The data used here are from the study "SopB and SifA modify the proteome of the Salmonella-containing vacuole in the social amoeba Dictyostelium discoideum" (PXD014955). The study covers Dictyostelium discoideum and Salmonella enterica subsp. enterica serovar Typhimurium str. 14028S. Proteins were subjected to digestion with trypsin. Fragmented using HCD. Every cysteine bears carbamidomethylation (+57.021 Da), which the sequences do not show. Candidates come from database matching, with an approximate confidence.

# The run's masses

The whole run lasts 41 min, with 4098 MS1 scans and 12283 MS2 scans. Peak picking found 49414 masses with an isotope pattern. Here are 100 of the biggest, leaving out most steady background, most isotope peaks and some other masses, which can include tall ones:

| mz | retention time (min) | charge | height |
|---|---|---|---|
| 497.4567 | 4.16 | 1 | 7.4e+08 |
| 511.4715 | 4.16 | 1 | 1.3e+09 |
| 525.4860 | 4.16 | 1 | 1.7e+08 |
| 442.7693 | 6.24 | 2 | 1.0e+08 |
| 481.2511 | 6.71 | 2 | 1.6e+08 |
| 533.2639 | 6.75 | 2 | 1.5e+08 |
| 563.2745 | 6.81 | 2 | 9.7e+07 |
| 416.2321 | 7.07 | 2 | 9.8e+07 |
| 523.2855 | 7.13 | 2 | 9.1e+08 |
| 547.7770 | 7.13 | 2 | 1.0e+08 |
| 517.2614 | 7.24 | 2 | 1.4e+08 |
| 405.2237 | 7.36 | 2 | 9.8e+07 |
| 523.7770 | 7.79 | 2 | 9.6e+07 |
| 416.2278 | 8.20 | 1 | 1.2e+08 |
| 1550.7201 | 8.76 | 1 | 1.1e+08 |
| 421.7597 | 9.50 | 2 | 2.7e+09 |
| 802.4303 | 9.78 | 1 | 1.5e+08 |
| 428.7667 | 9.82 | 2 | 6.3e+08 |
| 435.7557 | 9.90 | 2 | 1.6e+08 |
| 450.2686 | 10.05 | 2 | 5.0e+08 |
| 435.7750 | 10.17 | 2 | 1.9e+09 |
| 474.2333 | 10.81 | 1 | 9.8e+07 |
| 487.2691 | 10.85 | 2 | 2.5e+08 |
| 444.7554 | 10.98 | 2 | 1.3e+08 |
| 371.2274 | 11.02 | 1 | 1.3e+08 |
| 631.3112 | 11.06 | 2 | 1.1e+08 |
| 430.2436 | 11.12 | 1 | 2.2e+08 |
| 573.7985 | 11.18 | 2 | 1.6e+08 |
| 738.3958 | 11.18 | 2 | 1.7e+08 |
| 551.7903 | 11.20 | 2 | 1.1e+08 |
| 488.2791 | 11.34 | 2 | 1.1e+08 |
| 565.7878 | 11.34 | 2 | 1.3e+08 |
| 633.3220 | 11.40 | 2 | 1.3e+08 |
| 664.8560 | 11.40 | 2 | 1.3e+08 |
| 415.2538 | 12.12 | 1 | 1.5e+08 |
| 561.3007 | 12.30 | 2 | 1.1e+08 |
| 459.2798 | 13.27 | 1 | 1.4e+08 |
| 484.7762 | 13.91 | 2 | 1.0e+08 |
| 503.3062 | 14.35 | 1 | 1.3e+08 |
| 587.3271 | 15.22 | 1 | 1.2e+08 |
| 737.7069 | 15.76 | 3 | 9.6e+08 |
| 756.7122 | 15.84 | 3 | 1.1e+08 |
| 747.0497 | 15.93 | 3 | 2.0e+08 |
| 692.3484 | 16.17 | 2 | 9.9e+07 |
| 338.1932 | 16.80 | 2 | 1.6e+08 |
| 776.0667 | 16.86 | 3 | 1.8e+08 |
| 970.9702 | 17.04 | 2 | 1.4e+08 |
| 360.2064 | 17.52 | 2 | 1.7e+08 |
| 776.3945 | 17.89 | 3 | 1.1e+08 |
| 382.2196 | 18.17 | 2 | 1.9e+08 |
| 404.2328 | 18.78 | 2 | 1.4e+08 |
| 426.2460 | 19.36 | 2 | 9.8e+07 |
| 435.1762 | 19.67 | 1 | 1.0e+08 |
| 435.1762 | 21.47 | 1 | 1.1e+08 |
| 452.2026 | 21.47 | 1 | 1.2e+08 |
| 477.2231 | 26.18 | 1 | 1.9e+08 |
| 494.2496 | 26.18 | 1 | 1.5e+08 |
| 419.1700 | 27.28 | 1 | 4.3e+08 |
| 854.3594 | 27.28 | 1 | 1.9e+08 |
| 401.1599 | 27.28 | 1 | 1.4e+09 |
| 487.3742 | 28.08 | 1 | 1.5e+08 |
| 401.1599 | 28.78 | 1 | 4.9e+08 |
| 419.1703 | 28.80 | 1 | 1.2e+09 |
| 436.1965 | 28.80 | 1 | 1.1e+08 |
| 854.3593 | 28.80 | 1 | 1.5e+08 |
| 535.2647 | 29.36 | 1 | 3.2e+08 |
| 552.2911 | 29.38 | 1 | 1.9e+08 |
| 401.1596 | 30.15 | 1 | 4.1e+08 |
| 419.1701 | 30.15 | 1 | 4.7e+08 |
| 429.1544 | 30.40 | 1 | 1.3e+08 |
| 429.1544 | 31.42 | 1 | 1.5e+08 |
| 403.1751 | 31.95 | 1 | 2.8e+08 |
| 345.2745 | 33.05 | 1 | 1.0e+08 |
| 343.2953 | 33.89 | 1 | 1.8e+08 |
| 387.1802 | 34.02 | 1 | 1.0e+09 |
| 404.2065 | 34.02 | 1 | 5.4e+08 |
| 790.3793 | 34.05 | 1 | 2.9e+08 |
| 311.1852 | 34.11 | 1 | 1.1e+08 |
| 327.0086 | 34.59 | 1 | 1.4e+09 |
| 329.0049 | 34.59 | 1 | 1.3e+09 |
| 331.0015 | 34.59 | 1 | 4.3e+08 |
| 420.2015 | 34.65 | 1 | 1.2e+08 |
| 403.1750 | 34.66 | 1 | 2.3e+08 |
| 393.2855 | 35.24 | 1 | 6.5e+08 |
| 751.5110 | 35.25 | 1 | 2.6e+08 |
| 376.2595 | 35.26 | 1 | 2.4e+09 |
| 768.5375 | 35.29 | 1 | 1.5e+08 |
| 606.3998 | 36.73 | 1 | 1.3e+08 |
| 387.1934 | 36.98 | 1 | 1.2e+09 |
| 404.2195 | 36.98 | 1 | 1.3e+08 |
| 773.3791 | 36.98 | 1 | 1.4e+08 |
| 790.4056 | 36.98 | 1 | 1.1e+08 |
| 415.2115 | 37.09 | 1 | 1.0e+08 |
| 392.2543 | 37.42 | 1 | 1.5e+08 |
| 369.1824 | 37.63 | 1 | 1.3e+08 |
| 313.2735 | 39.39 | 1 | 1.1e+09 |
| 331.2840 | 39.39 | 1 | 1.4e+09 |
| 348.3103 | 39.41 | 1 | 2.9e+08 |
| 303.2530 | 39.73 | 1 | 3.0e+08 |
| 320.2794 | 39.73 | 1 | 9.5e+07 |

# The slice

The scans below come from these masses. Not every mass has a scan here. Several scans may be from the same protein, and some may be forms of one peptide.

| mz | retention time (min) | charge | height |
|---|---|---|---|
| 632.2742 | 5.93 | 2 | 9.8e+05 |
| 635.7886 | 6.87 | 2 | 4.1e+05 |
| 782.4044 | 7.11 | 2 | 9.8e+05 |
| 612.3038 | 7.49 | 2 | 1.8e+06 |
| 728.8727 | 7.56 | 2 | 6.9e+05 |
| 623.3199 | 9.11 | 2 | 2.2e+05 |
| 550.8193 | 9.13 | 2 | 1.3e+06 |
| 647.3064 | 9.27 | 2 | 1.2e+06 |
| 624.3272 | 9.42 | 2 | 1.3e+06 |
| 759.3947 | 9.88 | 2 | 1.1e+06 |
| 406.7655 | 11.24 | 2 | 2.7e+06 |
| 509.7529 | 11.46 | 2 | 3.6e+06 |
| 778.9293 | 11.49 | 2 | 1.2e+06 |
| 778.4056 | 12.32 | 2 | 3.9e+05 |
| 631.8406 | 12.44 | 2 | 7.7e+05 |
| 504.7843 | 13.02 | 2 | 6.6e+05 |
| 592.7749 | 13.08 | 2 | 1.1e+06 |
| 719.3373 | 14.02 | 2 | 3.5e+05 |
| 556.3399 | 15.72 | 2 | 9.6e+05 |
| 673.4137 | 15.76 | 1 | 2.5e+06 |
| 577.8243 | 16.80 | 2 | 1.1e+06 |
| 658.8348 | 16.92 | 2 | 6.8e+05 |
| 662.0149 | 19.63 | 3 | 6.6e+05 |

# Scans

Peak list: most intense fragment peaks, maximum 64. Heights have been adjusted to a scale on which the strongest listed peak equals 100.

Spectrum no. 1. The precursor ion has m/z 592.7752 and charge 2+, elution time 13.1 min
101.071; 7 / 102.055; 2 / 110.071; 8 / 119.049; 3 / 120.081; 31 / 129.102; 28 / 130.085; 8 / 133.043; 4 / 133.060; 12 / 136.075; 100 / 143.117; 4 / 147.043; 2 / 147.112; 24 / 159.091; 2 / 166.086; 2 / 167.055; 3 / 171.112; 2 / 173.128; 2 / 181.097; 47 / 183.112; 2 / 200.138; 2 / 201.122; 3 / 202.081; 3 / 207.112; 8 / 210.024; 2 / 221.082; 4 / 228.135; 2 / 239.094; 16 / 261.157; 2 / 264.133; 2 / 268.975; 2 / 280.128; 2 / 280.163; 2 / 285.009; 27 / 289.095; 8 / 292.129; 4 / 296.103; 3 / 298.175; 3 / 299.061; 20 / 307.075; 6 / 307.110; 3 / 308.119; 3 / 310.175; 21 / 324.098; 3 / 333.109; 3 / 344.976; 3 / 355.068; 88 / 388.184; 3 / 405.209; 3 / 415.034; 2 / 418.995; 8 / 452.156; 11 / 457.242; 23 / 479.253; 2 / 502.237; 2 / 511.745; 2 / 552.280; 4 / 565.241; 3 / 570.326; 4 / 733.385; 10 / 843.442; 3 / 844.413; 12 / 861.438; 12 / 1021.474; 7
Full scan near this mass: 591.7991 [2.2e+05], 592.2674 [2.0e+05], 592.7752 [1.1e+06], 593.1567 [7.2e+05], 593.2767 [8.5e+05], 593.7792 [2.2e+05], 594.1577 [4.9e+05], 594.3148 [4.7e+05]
Peak annotations:
y1 +K: 147.11
y2 +Y: 310.18
y3 +F: 457.24
y4 +I: 570.33
y5 +Y: 733.39
y6 +Q: 861.44
y7 +C: 1021.47
b2 +YC: 324.10
b3 +Q: 452.16
y1-H2O: 129.10
y1-NH3: 130.09
y6-NH3: 844.41
a2: 296.10
int(IF): 261.16
int(QY-CO): 264.13
int(CQ): 289.10
int(QY): 292.13
int(QYI): 405.21
int(QYIF): 552.28
int(CQYI): 565.24
Q immonium: 101.07
F immonium: 120.08
C(cam) immonium: 133.04
Y immonium: 136.08
Interpretation: YCQYIFYK (confidence 99%)

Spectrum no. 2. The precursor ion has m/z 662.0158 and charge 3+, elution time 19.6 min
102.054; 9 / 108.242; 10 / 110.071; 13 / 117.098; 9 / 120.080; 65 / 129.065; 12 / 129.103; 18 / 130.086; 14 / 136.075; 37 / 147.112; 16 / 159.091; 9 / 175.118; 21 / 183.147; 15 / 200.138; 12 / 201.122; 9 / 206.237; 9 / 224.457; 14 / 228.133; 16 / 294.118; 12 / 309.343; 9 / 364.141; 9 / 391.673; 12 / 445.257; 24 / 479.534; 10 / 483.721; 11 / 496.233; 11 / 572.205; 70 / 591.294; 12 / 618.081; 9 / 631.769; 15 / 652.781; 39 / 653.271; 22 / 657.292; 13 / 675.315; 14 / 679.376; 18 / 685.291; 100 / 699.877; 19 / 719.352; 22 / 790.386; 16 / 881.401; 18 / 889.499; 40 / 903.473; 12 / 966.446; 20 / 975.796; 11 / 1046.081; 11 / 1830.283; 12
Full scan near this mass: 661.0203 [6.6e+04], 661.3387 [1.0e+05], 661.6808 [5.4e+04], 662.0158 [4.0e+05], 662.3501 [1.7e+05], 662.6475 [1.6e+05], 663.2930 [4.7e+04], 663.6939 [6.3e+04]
Peak annotations: nothing assigned
Interpretation: no reliable match

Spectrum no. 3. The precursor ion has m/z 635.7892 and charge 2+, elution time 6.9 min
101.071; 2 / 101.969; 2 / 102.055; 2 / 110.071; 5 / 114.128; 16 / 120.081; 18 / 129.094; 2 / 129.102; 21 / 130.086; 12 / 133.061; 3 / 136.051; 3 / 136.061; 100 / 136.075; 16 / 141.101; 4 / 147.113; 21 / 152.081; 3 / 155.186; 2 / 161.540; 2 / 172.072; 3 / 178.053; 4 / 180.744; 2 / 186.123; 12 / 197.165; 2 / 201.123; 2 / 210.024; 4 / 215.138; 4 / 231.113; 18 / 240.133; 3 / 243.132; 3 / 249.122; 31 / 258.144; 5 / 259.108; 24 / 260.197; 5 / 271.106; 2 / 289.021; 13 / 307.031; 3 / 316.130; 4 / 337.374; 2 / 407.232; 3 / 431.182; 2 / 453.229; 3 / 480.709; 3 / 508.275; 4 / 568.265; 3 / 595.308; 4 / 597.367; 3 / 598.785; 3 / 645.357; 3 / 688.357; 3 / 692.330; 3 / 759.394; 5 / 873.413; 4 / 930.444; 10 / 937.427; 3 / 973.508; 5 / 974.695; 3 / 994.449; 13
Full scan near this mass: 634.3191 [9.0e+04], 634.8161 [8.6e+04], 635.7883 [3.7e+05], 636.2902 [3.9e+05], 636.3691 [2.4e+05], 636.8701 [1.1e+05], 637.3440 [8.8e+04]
Peak annotations:
y1 +K: 147.11
y2 +L: 260.20
y3 +M[+15.9949]: 407.23
y4 +T: 508.28
y5 +S: 595.31
y9: 937.43
y10 +G: 994.45
y1-H2O: 129.10
y1-NH3: 130.09
y6-NH3: 692.33
y7-CH4SO: 759.39
b2-H2O: 259.11
b3-H2O: 316.13
a1: 102.06
a2: 249.12
int(GGG): 172.07
F immonium: 120.08
Interpretation: EFGGGNNSTM[+15.9949]LK (confidence 95%)

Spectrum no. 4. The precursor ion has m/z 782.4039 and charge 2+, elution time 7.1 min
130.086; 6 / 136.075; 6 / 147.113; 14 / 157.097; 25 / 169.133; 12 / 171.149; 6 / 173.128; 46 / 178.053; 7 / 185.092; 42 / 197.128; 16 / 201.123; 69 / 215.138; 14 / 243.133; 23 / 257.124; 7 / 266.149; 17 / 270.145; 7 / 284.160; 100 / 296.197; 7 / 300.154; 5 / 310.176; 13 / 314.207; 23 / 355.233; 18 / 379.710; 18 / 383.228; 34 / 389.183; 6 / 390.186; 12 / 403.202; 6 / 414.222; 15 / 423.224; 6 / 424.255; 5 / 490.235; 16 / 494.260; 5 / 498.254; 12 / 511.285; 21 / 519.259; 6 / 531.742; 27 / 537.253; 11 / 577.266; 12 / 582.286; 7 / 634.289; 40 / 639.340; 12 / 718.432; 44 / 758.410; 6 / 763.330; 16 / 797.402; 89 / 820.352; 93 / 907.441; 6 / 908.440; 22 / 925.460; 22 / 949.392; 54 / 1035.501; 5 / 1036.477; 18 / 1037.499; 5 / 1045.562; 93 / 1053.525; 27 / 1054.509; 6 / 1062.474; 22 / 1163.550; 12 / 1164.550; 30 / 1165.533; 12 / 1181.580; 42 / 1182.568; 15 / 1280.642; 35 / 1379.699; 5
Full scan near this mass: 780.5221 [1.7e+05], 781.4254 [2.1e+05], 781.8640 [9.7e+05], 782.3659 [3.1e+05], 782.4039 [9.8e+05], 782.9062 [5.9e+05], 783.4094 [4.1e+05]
Peak annotations:
y1 +K: 147.11
y2 +Y: 310.18
y4 +ST: 498.25
y7 +PTT: 797.40
y8 +Q: 925.46
y9 +Q: 1053.53
y10 +Q: 1181.58
y11 +V: 1280.64
b2 +SP: 185.09
b3 +V: 284.16
b4 +V: 383.23
b5 +Q: 511.29
b6 +Q: 639.34
y1-NH3: 130.09
y8-H2O: 907.44
y8-NH3: 908.44
y9-H2O: 1035.50
y10-NH3: 1164.55
b3-H2O: 266.15
b5-NH3: 494.26
a2: 157.10
a4: 355.23
int(PV-CO): 169.13
int(PV): 197.13
int(QQ): 257.12
int(PVV): 296.20
int(PTT): 300.15
int(PVVQ): 424.26
Y immonium: 136.08
Interpretation: SPVVQQQPTTSTYK (confidence 99%)

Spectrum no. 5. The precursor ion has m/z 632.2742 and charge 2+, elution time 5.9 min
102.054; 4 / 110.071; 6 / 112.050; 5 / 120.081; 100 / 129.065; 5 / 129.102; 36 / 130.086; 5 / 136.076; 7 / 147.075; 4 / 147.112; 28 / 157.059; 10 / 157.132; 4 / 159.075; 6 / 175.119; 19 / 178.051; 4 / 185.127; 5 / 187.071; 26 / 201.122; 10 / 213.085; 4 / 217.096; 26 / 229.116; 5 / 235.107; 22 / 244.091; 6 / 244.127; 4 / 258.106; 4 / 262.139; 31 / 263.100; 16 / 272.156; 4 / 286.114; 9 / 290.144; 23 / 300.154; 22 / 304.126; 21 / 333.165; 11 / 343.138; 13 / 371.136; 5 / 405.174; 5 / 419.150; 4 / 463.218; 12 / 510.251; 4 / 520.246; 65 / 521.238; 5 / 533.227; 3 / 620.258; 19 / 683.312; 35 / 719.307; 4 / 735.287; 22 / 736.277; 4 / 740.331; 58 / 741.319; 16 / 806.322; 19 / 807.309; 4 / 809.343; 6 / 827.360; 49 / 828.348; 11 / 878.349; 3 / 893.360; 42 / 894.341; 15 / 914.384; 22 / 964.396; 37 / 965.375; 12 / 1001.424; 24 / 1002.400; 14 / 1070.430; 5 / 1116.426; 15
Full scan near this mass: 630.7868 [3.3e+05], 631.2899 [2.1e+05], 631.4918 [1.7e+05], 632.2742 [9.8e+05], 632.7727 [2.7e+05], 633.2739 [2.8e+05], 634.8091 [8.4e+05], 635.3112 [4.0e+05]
Peak annotations:
y1 +R: 175.12
y2 +D: 290.14
y3 +D: 405.17
y5 +AG: 533.23
y6 +S: 620.26
y7 +D: 735.29
y8 +A: 806.32
y9 +S: 893.36
y10 +A: 964.40
b2 +GE: 187.07
b3 +I: 300.15
a2: 159.08
a3: 272.16
int(AGD): 244.09
E immonium: 102.05
Interpretation: GEIASADSAGDDR (confidence 99%)

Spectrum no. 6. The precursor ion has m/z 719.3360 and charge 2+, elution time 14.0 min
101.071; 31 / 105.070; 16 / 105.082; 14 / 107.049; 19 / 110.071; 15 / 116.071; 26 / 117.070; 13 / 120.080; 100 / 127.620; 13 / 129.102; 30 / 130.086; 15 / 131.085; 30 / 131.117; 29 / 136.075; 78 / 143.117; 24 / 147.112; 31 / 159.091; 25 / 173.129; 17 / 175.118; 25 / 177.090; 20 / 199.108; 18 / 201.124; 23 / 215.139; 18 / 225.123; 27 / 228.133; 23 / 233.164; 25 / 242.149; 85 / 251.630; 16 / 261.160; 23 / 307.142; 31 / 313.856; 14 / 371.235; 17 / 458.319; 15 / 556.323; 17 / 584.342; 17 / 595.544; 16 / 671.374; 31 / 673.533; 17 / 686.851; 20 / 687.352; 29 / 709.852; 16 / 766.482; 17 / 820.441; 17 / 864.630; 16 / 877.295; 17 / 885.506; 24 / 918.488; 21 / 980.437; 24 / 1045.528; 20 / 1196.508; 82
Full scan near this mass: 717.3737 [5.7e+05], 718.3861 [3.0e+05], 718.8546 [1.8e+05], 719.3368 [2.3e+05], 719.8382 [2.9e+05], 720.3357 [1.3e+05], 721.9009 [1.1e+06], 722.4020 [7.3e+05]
Peak annotations: nothing assigned
Interpretation: unidentified

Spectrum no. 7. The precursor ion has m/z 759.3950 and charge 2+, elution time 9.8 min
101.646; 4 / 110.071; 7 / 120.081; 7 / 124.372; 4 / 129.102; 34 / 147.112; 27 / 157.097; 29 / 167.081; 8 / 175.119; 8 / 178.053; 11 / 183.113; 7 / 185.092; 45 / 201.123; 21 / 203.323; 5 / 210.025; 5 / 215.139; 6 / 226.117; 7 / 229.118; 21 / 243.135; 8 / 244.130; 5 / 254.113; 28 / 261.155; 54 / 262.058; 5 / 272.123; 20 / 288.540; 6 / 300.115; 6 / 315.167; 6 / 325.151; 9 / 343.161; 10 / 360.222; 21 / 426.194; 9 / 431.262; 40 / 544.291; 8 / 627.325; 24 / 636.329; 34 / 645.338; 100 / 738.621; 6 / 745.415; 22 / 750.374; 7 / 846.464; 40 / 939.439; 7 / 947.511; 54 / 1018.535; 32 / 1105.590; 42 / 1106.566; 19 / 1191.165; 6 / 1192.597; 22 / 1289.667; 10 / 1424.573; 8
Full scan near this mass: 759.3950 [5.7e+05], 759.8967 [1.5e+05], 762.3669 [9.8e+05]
Peak annotations:
y1 +K: 147.11
y2 +N: 261.16
y3 +V: 360.22
y4 +A: 431.26
y7 +TNV: 745.42
y8 +T: 846.46
y9 +T: 947.51
y10 +A: 1018.54
y11 +S: 1105.59
y12 +S: 1192.60
y13 +P: 1289.67
y13²⁺: 645.34
b2 +LD: 229.12
y1-H2O: 129.10
y2-NH3: 244.13
y11-H2O²⁺: 544.29
y13-H2O²⁺: 636.33
a2: 201.12
p-H2O²⁺: 750.37
int(PS-CO): 157.10
int(PS-H2O): 167.08
int(PS): 185.09
int(PSS-H2O): 254.11
int(PSS): 272.12
int(TNV): 315.17
int(PSSA): 343.16
Interpretation: LDPSSATTTNVAVNK (confidence 99%)

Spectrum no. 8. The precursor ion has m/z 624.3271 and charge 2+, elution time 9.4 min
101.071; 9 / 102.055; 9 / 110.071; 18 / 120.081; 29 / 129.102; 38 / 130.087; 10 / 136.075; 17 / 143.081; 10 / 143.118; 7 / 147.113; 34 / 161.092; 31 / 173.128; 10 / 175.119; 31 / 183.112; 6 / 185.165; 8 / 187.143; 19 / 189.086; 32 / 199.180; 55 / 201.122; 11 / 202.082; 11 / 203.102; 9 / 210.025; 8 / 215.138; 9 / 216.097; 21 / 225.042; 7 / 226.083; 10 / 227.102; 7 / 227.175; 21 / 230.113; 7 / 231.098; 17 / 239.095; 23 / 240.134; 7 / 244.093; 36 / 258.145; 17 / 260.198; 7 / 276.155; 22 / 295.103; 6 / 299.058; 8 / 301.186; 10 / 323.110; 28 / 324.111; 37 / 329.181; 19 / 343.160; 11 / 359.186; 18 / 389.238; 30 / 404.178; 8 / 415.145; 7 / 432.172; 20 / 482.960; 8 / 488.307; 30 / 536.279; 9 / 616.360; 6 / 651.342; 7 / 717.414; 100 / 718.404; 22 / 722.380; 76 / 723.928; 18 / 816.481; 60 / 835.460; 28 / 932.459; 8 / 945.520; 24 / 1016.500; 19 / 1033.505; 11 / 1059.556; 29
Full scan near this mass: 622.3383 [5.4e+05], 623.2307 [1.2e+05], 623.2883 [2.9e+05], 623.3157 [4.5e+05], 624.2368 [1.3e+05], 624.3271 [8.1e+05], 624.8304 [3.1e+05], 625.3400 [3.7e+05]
Peak annotations:
y1 +K: 147.11
y2 +E: 276.16
y3 +I: 389.24
y4 +V: 488.31
y5 +Q: 616.36
y6 +T: 717.41
y7 +V: 816.48
y8 +E: 945.52
y9 +N: 1059.56
b2 +TS: 189.09
b4 +NE: 432.17
y1-H2O: 129.10
y1-NH3: 130.09
y2-H2O: 258.15
b4-NH3: 415.15
a2: 161.09
a4: 404.18
int(VTQ): 329.18
int(NEV): 343.16
Q immonium: 101.07
E immonium: 102.06
Interpretation: TSNEVTQVIEK (confidence 99%)

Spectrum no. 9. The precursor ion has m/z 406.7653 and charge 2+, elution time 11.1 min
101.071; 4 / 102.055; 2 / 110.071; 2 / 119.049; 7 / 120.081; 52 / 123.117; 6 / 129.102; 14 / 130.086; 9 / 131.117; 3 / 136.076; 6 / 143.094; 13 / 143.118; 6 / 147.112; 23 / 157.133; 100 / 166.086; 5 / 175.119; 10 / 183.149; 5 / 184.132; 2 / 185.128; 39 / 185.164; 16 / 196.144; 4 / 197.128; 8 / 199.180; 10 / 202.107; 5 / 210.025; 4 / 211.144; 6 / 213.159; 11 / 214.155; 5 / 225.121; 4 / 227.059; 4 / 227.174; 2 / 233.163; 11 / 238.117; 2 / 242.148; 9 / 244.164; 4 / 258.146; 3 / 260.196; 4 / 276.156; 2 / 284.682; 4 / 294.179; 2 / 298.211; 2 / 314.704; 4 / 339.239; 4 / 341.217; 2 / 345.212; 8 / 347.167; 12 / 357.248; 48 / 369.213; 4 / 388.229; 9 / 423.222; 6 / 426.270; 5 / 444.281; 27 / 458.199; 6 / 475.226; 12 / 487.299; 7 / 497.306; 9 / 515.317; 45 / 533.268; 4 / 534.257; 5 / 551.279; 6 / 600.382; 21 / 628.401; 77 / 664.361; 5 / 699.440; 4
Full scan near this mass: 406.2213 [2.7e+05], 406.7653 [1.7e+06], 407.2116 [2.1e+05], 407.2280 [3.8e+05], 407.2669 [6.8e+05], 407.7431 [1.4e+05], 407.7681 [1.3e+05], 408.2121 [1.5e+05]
Peak annotations:
y1 +K: 147.11
y2 +L: 260.20
y3 +P: 357.25
y4 +S: 444.28
y5 +A: 515.32
y6 +I: 628.40
y6²⁺: 314.70
b2 +AL: 185.13
b3 +I: 298.21
y1-H2O: 129.10
y1-NH3: 130.09
y3-H2O: 339.24
y4-H2O: 426.27
y5-H2O: 497.31
a2: 157.13
int(PL-CO): 183.15
int(LI-CO): 199.18
int(PL): 211.14
int(LI): 227.17
int(IASP): 369.21
Interpretation: ALIASPLK (confidence 95%)

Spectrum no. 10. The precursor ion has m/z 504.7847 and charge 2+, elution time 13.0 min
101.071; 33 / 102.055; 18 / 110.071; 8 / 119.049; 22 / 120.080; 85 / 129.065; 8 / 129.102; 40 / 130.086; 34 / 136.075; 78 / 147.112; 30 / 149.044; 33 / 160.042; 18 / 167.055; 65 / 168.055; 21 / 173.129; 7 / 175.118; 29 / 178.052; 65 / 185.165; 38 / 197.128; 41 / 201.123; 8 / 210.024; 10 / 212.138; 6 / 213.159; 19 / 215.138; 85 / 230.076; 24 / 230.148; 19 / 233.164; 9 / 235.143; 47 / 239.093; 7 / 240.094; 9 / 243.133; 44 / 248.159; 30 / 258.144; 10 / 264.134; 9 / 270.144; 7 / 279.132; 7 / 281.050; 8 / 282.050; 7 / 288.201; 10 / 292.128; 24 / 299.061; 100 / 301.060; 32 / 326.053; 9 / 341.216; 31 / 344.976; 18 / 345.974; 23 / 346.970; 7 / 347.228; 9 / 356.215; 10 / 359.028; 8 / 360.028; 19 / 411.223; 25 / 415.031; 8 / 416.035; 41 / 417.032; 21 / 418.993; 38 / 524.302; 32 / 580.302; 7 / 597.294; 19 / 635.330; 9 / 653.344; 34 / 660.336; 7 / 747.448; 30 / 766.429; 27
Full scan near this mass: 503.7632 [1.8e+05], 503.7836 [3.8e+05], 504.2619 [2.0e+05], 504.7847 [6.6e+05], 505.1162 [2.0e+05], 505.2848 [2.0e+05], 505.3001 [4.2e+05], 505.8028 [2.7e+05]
Peak annotations:
y1 +K: 147.11
y2 +T: 248.16
y3 +Y: 411.22
y4 +L: 524.30
y5 +E: 653.34
y6 +L: 766.43
b2 +EI: 243.13
b3 +L: 356.22
y1-H2O: 129.10
y1-NH3: 130.09
y2-H2O: 230.15
y5-H2O: 635.33
a1: 102.06
a2: 215.14
Y immonium: 136.08
Interpretation: EILELYTK (confidence 95%)

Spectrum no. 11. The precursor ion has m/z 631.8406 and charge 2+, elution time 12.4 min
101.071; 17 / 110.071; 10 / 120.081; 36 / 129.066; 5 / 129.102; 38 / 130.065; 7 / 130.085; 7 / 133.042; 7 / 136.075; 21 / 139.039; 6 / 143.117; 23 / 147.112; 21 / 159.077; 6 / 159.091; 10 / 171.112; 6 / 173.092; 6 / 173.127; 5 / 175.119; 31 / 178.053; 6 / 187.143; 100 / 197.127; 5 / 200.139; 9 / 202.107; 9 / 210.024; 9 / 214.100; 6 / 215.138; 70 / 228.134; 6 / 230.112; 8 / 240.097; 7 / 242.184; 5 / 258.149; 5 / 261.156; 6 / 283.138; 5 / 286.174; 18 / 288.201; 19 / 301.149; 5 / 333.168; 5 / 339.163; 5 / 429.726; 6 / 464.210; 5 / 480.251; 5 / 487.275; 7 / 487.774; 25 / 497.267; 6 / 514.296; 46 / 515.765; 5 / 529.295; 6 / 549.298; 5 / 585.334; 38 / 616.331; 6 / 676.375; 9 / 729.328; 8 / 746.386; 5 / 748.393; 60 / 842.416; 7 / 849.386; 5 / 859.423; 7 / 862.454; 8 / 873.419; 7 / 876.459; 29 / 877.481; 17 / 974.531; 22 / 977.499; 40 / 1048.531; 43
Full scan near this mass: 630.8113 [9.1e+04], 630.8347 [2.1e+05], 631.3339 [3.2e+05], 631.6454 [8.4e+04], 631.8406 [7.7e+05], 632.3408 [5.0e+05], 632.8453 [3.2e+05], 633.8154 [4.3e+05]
Peak annotations:
y1 +R: 175.12
y2 +L: 288.20
y4 +PE: 514.30
y5 +A: 585.33
y6 +Y: 748.39
y7 +Q: 876.46
y8 +T: 977.50
y9 +A: 1048.53
b2 +TL: 215.14
b3 +A: 286.17
y7-NH3: 859.42
y7-H2O²⁺: 429.73
y8-H2O²⁺: 480.25
y9-H2O²⁺: 515.77
b2-H2O: 197.13
b5-H2O: 497.27
a2: 187.14
int(AT): 173.09
int(TQ): 230.11
int(ATQ-H2O): 283.14
int(ATQ): 301.15
int(ATQY): 464.21
Q immonium: 101.07
Y immonium: 136.08
Interpretation: TLATQYAPELR (confidence 99%)

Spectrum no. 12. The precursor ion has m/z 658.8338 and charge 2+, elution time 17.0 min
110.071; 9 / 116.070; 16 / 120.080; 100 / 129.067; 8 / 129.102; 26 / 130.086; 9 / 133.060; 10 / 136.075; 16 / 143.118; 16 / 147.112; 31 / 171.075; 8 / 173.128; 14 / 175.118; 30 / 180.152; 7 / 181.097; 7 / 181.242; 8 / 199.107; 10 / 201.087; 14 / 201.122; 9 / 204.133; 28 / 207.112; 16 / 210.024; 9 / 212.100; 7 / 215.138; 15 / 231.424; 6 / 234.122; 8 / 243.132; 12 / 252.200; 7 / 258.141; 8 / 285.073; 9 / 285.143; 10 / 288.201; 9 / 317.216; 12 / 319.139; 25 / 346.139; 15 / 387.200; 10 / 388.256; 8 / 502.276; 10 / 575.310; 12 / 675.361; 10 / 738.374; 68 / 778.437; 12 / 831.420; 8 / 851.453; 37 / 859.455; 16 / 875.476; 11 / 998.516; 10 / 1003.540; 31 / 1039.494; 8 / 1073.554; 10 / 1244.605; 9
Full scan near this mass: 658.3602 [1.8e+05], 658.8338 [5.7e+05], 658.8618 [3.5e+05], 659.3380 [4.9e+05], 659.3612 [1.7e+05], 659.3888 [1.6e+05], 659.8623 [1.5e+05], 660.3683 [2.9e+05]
Peak annotations:
y1 +R: 175.12
y2 +L: 288.20
y5 +SEA: 575.31
y6 +Y: 738.37
y7 +L: 851.45
y8 +F: 998.52
b3 +FGN: 319.14
F immonium: 120.08
Y immonium: 136.08
Interpretation: FGNFLYSEALR (confidence 90%)

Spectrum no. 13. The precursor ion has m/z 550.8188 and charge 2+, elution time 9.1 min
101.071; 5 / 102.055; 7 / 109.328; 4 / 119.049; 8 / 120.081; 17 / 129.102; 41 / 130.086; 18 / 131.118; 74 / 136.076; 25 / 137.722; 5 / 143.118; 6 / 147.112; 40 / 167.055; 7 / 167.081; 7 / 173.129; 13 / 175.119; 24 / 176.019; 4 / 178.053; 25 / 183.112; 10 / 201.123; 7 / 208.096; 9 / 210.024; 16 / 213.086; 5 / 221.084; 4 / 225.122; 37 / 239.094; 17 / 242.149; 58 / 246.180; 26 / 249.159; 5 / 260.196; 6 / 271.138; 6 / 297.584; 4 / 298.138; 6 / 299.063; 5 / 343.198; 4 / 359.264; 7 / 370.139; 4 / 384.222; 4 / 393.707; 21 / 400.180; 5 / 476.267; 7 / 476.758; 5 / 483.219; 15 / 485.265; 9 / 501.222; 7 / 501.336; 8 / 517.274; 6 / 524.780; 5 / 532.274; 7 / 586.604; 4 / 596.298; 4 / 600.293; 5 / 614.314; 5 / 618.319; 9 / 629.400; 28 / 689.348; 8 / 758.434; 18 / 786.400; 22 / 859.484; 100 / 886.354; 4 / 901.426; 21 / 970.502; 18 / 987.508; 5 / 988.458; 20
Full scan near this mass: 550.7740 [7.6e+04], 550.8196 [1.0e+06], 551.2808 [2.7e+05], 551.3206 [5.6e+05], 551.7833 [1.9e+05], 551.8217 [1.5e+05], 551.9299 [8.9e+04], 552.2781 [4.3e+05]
Peak annotations:
y1 +K: 147.11
y2 +V: 246.18
y3 +I: 359.26
y5 +AA: 501.34
y7 +GA: 629.40
y8 +E: 758.43
y9 +T: 859.48
b2 +LQ: 242.15
b3 +T: 343.20
b6 +EGA: 600.29
y1-H2O: 129.10
y1-NH3: 130.09
y10-H2O²⁺: 485.27
b2-NH3: 225.12
int(GAAA): 271.14
Q immonium: 101.07
E immonium: 102.06
Interpretation: LQTEGAAAIVK (confidence 99%)

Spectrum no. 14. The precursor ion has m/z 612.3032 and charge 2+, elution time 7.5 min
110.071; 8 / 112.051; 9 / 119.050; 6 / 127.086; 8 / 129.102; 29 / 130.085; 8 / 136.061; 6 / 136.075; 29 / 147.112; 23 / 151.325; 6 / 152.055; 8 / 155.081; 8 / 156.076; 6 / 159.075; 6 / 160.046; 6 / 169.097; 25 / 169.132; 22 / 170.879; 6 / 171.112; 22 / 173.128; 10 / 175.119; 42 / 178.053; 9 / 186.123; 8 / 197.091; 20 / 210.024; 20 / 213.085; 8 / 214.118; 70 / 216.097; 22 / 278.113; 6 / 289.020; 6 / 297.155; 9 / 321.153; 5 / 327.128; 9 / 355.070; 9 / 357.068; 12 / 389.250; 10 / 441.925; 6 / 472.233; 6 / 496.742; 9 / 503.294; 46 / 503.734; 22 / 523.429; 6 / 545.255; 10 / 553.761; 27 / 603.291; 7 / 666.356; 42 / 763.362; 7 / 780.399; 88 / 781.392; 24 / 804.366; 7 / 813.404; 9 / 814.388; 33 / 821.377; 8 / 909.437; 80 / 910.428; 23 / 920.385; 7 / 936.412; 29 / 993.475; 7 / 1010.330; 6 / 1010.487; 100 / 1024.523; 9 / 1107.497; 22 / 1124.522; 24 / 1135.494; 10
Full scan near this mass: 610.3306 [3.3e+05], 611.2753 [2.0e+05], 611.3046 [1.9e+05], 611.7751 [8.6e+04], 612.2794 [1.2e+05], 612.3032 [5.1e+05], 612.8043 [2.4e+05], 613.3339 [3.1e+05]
Peak annotations:
y1 +R: 175.12
y3 +TL: 389.25
y4 +N: 503.29
y5 +Y: 666.36
y6 +N: 780.40
y7 +E: 909.44
y8 +T: 1010.49
y9 +N: 1124.52
b2 +VN: 214.12
b8: 936.41
y8-H2O²⁺: 496.74
y9-NH3: 1107.50
y9-H2O²⁺: 553.76
b2-NH3: 197.09
b3-H2O: 297.16
a2: 186.12
int(NT): 216.10
int(NY): 278.11
Y immonium: 136.08
Interpretation: VNTENYNTLR (confidence 99%)

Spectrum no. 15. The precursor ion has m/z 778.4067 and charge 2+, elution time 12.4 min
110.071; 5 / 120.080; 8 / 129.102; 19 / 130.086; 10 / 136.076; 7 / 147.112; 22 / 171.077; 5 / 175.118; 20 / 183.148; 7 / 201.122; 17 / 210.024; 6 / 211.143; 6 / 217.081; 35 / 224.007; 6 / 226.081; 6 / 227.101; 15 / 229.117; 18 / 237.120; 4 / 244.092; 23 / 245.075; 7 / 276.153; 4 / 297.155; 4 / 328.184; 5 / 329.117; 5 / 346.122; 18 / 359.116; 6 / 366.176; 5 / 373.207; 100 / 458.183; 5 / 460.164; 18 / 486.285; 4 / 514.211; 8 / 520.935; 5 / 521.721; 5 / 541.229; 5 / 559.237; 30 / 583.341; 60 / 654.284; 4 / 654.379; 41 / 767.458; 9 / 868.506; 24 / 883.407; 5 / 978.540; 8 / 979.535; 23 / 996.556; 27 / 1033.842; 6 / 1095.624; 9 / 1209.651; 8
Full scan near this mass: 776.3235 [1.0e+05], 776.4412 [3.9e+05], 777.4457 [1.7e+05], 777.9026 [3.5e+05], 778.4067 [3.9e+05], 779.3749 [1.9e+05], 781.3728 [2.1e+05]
Peak annotations:
y1 +K: 147.11
y2 +E: 276.15
y3 +P: 373.21
y4 +L: 486.29
y5 +P: 583.34
y6 +A: 654.38
y7 +L: 767.46
y8 +T: 868.51
y9 +Q: 996.56
y10 +V: 1095.62
b2 +TD: 217.08
b3 +E: 346.12
b4 +N: 460.16
b5 +V: 559.24
y1-H2O: 129.10
y1-NH3: 130.09
y9-H2O: 978.54
y9-NH3: 979.54
b5-H2O: 541.23
b8-H2O: 883.41
int(PL-CO): 183.15
int(PL): 211.14
int(EN-H2O): 226.08
int(PE): 227.10
int(EN): 244.09
int(DE): 245.08
int(DEN): 359.12
int(DENV): 458.18
Interpretation: TDENVQTLAPLPEK selected as M+1 (confidence 99%)

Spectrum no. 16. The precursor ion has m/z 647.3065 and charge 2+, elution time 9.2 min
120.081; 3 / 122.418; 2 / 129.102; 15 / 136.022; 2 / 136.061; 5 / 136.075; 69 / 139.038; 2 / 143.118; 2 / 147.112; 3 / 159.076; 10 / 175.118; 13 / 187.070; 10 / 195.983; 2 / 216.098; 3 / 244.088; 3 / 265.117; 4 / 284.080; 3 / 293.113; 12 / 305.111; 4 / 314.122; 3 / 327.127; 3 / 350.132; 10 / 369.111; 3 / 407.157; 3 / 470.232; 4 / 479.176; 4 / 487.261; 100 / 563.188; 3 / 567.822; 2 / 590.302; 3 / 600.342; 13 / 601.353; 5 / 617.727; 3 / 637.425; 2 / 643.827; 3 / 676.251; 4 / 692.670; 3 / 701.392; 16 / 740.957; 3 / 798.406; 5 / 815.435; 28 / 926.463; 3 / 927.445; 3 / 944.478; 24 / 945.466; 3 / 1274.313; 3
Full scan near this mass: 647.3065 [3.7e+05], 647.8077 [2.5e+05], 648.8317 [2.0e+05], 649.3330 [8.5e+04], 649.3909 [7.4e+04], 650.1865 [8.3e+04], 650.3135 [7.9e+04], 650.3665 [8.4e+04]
Peak annotations:
y1 +R: 175.12
y4 +PSQ: 487.26
y5 +I: 600.34
y6 +T: 701.39
y7 +N: 815.44
y8 +E: 944.48
b2 +DA: 187.07
b3 +Y: 350.13
b4 +E: 479.18
y4-NH3: 470.23
y7-NH3: 798.41
y8-H2O: 926.46
y8-NH3: 927.45
b6-H2O: 676.25
a2: 159.08
int(NT): 216.10
int(YE-CO): 265.12
int(YE): 293.11
int(YEN): 407.16
Y immonium: 136.08
Interpretation: DAYENTIPSQR (confidence 99%)

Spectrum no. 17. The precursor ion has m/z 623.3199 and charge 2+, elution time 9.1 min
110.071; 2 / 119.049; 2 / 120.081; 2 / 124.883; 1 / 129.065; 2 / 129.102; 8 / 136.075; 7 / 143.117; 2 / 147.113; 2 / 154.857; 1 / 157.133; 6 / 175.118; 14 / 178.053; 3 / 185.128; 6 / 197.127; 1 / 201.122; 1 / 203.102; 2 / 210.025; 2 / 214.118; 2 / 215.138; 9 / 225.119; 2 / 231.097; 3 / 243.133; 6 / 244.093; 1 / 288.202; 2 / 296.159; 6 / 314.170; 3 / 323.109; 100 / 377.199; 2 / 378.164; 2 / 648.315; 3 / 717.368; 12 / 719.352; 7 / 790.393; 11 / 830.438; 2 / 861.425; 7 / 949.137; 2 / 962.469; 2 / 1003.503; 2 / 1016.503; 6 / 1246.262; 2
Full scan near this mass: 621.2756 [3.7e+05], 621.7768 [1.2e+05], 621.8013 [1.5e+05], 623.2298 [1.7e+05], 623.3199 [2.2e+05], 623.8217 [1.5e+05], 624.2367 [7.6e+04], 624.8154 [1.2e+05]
Peak annotations:
y1 +K: 147.11
y3 +TE: 377.20
y6 +AAE: 648.32
y7 +A: 719.35
y8 +A: 790.39
y9 +A: 861.43
y11 +AA: 1003.50
b2 +EL: 243.13
b3 +A: 314.17
y1-H2O: 129.10
b2-H2O: 225.12
b3-H2O: 296.16
a2: 215.14
int(AAA): 214.12
Interpretation: ELAAAAAAAETEK (confidence 99%)

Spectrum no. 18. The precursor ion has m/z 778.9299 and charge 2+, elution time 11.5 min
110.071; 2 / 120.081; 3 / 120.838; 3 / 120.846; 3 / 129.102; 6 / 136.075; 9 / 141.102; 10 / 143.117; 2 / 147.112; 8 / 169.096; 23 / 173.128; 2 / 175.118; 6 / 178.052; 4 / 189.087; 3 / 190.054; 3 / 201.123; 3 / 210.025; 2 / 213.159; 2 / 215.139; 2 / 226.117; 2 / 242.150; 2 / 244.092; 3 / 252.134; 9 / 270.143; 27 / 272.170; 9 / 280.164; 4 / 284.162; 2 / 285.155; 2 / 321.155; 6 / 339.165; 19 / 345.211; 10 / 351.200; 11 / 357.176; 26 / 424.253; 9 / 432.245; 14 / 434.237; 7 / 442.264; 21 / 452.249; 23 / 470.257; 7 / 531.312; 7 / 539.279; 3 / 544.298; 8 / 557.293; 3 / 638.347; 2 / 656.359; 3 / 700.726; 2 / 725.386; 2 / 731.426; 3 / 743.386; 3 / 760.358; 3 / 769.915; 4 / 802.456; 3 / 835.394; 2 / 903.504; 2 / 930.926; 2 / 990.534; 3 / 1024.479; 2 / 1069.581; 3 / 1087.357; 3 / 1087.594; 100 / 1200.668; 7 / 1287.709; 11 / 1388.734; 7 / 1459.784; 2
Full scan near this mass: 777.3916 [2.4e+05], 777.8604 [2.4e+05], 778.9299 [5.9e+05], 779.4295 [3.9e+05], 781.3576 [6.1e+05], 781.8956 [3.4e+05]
Peak annotations:
y1 +K: 147.11
y3 +PT: 345.21
y4 +S: 432.25
y5 +V: 531.31
y7 +TV: 731.43
y8 +A: 802.46
y9 +T: 903.50
y10 +S: 990.53
y11 +P: 1087.59
y11²⁺: 544.30
y12 +L: 1200.67
y13 +S: 1287.71
y14 +T: 1388.73
y15 +A: 1459.78
b2 +PA: 169.10
b3 +T: 270.14
b4 +S: 357.18
b5 +L: 470.26
y1-H2O: 129.10
y11-H2O: 1069.58
b3-H2O: 252.13
b4-H2O: 339.17
b5-H2O: 452.25
a2: 141.10
a3: 242.15
a5: 442.26
p-H2O²⁺: 769.92
int(SL-CO): 173.13
int(TS): 189.09
int(SL): 201.12
int(PSTATV): 557.29
Interpretation: PATSLPSTATVVSPTK (confidence 99%)

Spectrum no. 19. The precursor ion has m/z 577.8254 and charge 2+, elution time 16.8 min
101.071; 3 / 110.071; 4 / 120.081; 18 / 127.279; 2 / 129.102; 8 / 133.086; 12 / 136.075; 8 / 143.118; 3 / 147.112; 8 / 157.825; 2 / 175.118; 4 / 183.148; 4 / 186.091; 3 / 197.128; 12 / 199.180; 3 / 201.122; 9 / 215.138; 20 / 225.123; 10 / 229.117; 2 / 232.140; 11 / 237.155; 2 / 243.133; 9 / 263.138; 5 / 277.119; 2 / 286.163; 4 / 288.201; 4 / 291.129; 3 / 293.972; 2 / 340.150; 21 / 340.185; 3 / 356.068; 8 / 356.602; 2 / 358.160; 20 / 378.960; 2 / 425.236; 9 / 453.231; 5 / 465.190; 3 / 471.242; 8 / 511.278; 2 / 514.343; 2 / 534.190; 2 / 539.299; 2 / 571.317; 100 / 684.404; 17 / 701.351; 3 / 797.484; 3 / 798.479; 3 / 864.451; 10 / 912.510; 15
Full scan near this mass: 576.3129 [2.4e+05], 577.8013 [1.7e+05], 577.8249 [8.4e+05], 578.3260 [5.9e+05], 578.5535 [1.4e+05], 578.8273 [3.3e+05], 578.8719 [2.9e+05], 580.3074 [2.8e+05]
Peak annotations:
y1 +R: 175.12
y2 +G: 232.14
y5 +PIE: 571.32
y5²⁺: 286.16
y6 +I: 684.40
y7 +L: 797.48
y8 +D: 912.51
b2 +EL: 243.13
b3 +D: 358.16
b4 +L: 471.24
b2-H2O: 225.12
b3-H2O: 340.15
b4-H2O: 453.23
a2: 215.14
int(LD-CO): 201.12
int(LD): 229.12
int(PIE): 340.19
Interpretation: ELDLIPIEGR (confidence 99%)

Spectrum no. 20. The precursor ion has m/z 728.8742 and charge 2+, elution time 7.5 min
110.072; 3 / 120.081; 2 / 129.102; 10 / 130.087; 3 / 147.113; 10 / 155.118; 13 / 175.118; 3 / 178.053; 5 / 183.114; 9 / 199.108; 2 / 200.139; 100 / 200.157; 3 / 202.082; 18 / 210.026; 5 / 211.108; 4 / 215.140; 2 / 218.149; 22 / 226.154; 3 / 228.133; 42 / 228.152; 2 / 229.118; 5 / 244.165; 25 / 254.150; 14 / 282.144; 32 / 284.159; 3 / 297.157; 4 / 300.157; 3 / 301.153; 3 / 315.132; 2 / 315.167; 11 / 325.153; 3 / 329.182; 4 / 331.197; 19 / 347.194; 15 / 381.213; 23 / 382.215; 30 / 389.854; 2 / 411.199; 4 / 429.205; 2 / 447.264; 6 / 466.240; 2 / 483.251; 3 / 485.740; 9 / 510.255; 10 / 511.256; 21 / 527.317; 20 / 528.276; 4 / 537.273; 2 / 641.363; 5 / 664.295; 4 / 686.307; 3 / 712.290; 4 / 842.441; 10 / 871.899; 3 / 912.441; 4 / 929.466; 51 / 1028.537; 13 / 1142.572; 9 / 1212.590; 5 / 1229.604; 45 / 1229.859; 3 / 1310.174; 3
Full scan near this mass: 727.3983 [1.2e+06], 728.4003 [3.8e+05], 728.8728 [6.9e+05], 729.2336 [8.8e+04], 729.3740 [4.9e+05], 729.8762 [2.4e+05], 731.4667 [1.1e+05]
Peak annotations:
y1 +K: 147.11
y2 +P: 244.17
y3 +S: 331.20
y5 +PV: 527.32
y6 +N: 641.36
y8 +NS: 842.44
y9 +S: 929.47
y10 +V: 1028.54
y11 +N: 1142.57
y12 +S: 1229.60
b2 +NI: 228.13
b3 +S: 315.17
b4 +N: 429.21
b5 +V: 528.28
y1-H2O: 129.10
y1-NH3: 130.09
y2-H2O: 226.15
y9-NH3: 912.44
y12-NH3: 1212.59
b2-NH3: 211.11
b3-H2O: 297.16
b4-H2O: 411.20
b5-NH3: 511.26
a2: 200.14
int(SN): 202.08
int(PVS): 284.16
int(PVSP): 381.21
Interpretation: NISNVSNSNPVSPK (confidence 99%)

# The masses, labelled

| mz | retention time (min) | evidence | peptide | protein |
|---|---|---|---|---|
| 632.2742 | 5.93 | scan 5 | GEIASADSAGDDR | vilD |
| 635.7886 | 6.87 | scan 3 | EFGGGNNSTM[+15.9949]LK | vilD |
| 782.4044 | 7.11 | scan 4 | SPVVQQQPTTSTYK | vilD |
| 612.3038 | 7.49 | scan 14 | VNTENYNTLR | Transmembrane protein (Q86I62) |
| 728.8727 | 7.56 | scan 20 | NISNVSNSNPVSPK | Uncharacterized protein (Q54XA8) |
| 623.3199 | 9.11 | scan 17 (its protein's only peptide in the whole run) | ELAAAAAAAETEK | vilC (rests on one peptide) |
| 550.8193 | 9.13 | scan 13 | LQTEGAAAIVK | Transmembrane protein (Q86I62) |
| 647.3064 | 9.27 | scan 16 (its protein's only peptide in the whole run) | DAYENTIPSQR | slc44a2 (rests on one peptide) |
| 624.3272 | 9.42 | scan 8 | TSNEVTQVIEK | prlA |
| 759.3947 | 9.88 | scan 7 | LDPSSATTTNVAVNK | Uncharacterized protein (Q54XA8) |
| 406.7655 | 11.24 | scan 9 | ALIASPLK | prlA |
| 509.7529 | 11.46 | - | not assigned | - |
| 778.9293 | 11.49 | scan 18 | PATSLPSTATVVSPTK | Uncharacterized protein (Q54XA8) |
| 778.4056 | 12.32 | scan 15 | TDENVQTLAPLPEK selected as M+1 | vilD |
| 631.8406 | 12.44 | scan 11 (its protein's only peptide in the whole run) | TLATQYAPELR | rpl28 (rests on one peptide) |
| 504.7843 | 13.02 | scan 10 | EILELYTK | vilD |
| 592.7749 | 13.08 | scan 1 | YCQYIFYK | Transmembrane protein (Q86I62) |
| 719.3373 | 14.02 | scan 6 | not assigned | - |
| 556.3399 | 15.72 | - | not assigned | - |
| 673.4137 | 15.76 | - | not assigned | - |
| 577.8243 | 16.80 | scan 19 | ELDLIPIEGR | vilD |
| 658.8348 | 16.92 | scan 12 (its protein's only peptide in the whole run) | FGNFLYSEALR | roco9 (rests on one peptide) |
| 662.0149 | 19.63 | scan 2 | not assigned | - |

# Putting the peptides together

- Scans 1, 13 and 14: 3 peptides of Transmembrane protein (DDB_G0275039, Q86I62). These scans cover residues 614-624, 641-650 and 663-670 of its 714 residues.
- Scans 3, 4, 5, 10, 15 and 19: 6 peptides of HP domain-containing protein (vilD, Q54S11). These scans cover residues 420-431, 841-854, 985-998, 1198-1210, 1233-1242 and 1709-1716 of its 1775 residues.
- Scans 7, 18 and 20: 3 peptides of Uncharacterized protein (DDB_G0279091, Q54XA8). These scans cover residues 915-959 of its 1333 residues.
- Scans 8 and 9: 2 peptides of Proliferation-associated protein A (prlA, Q1ZXG4). These scans cover residues 168-178 and 359-366 of its 385 residues.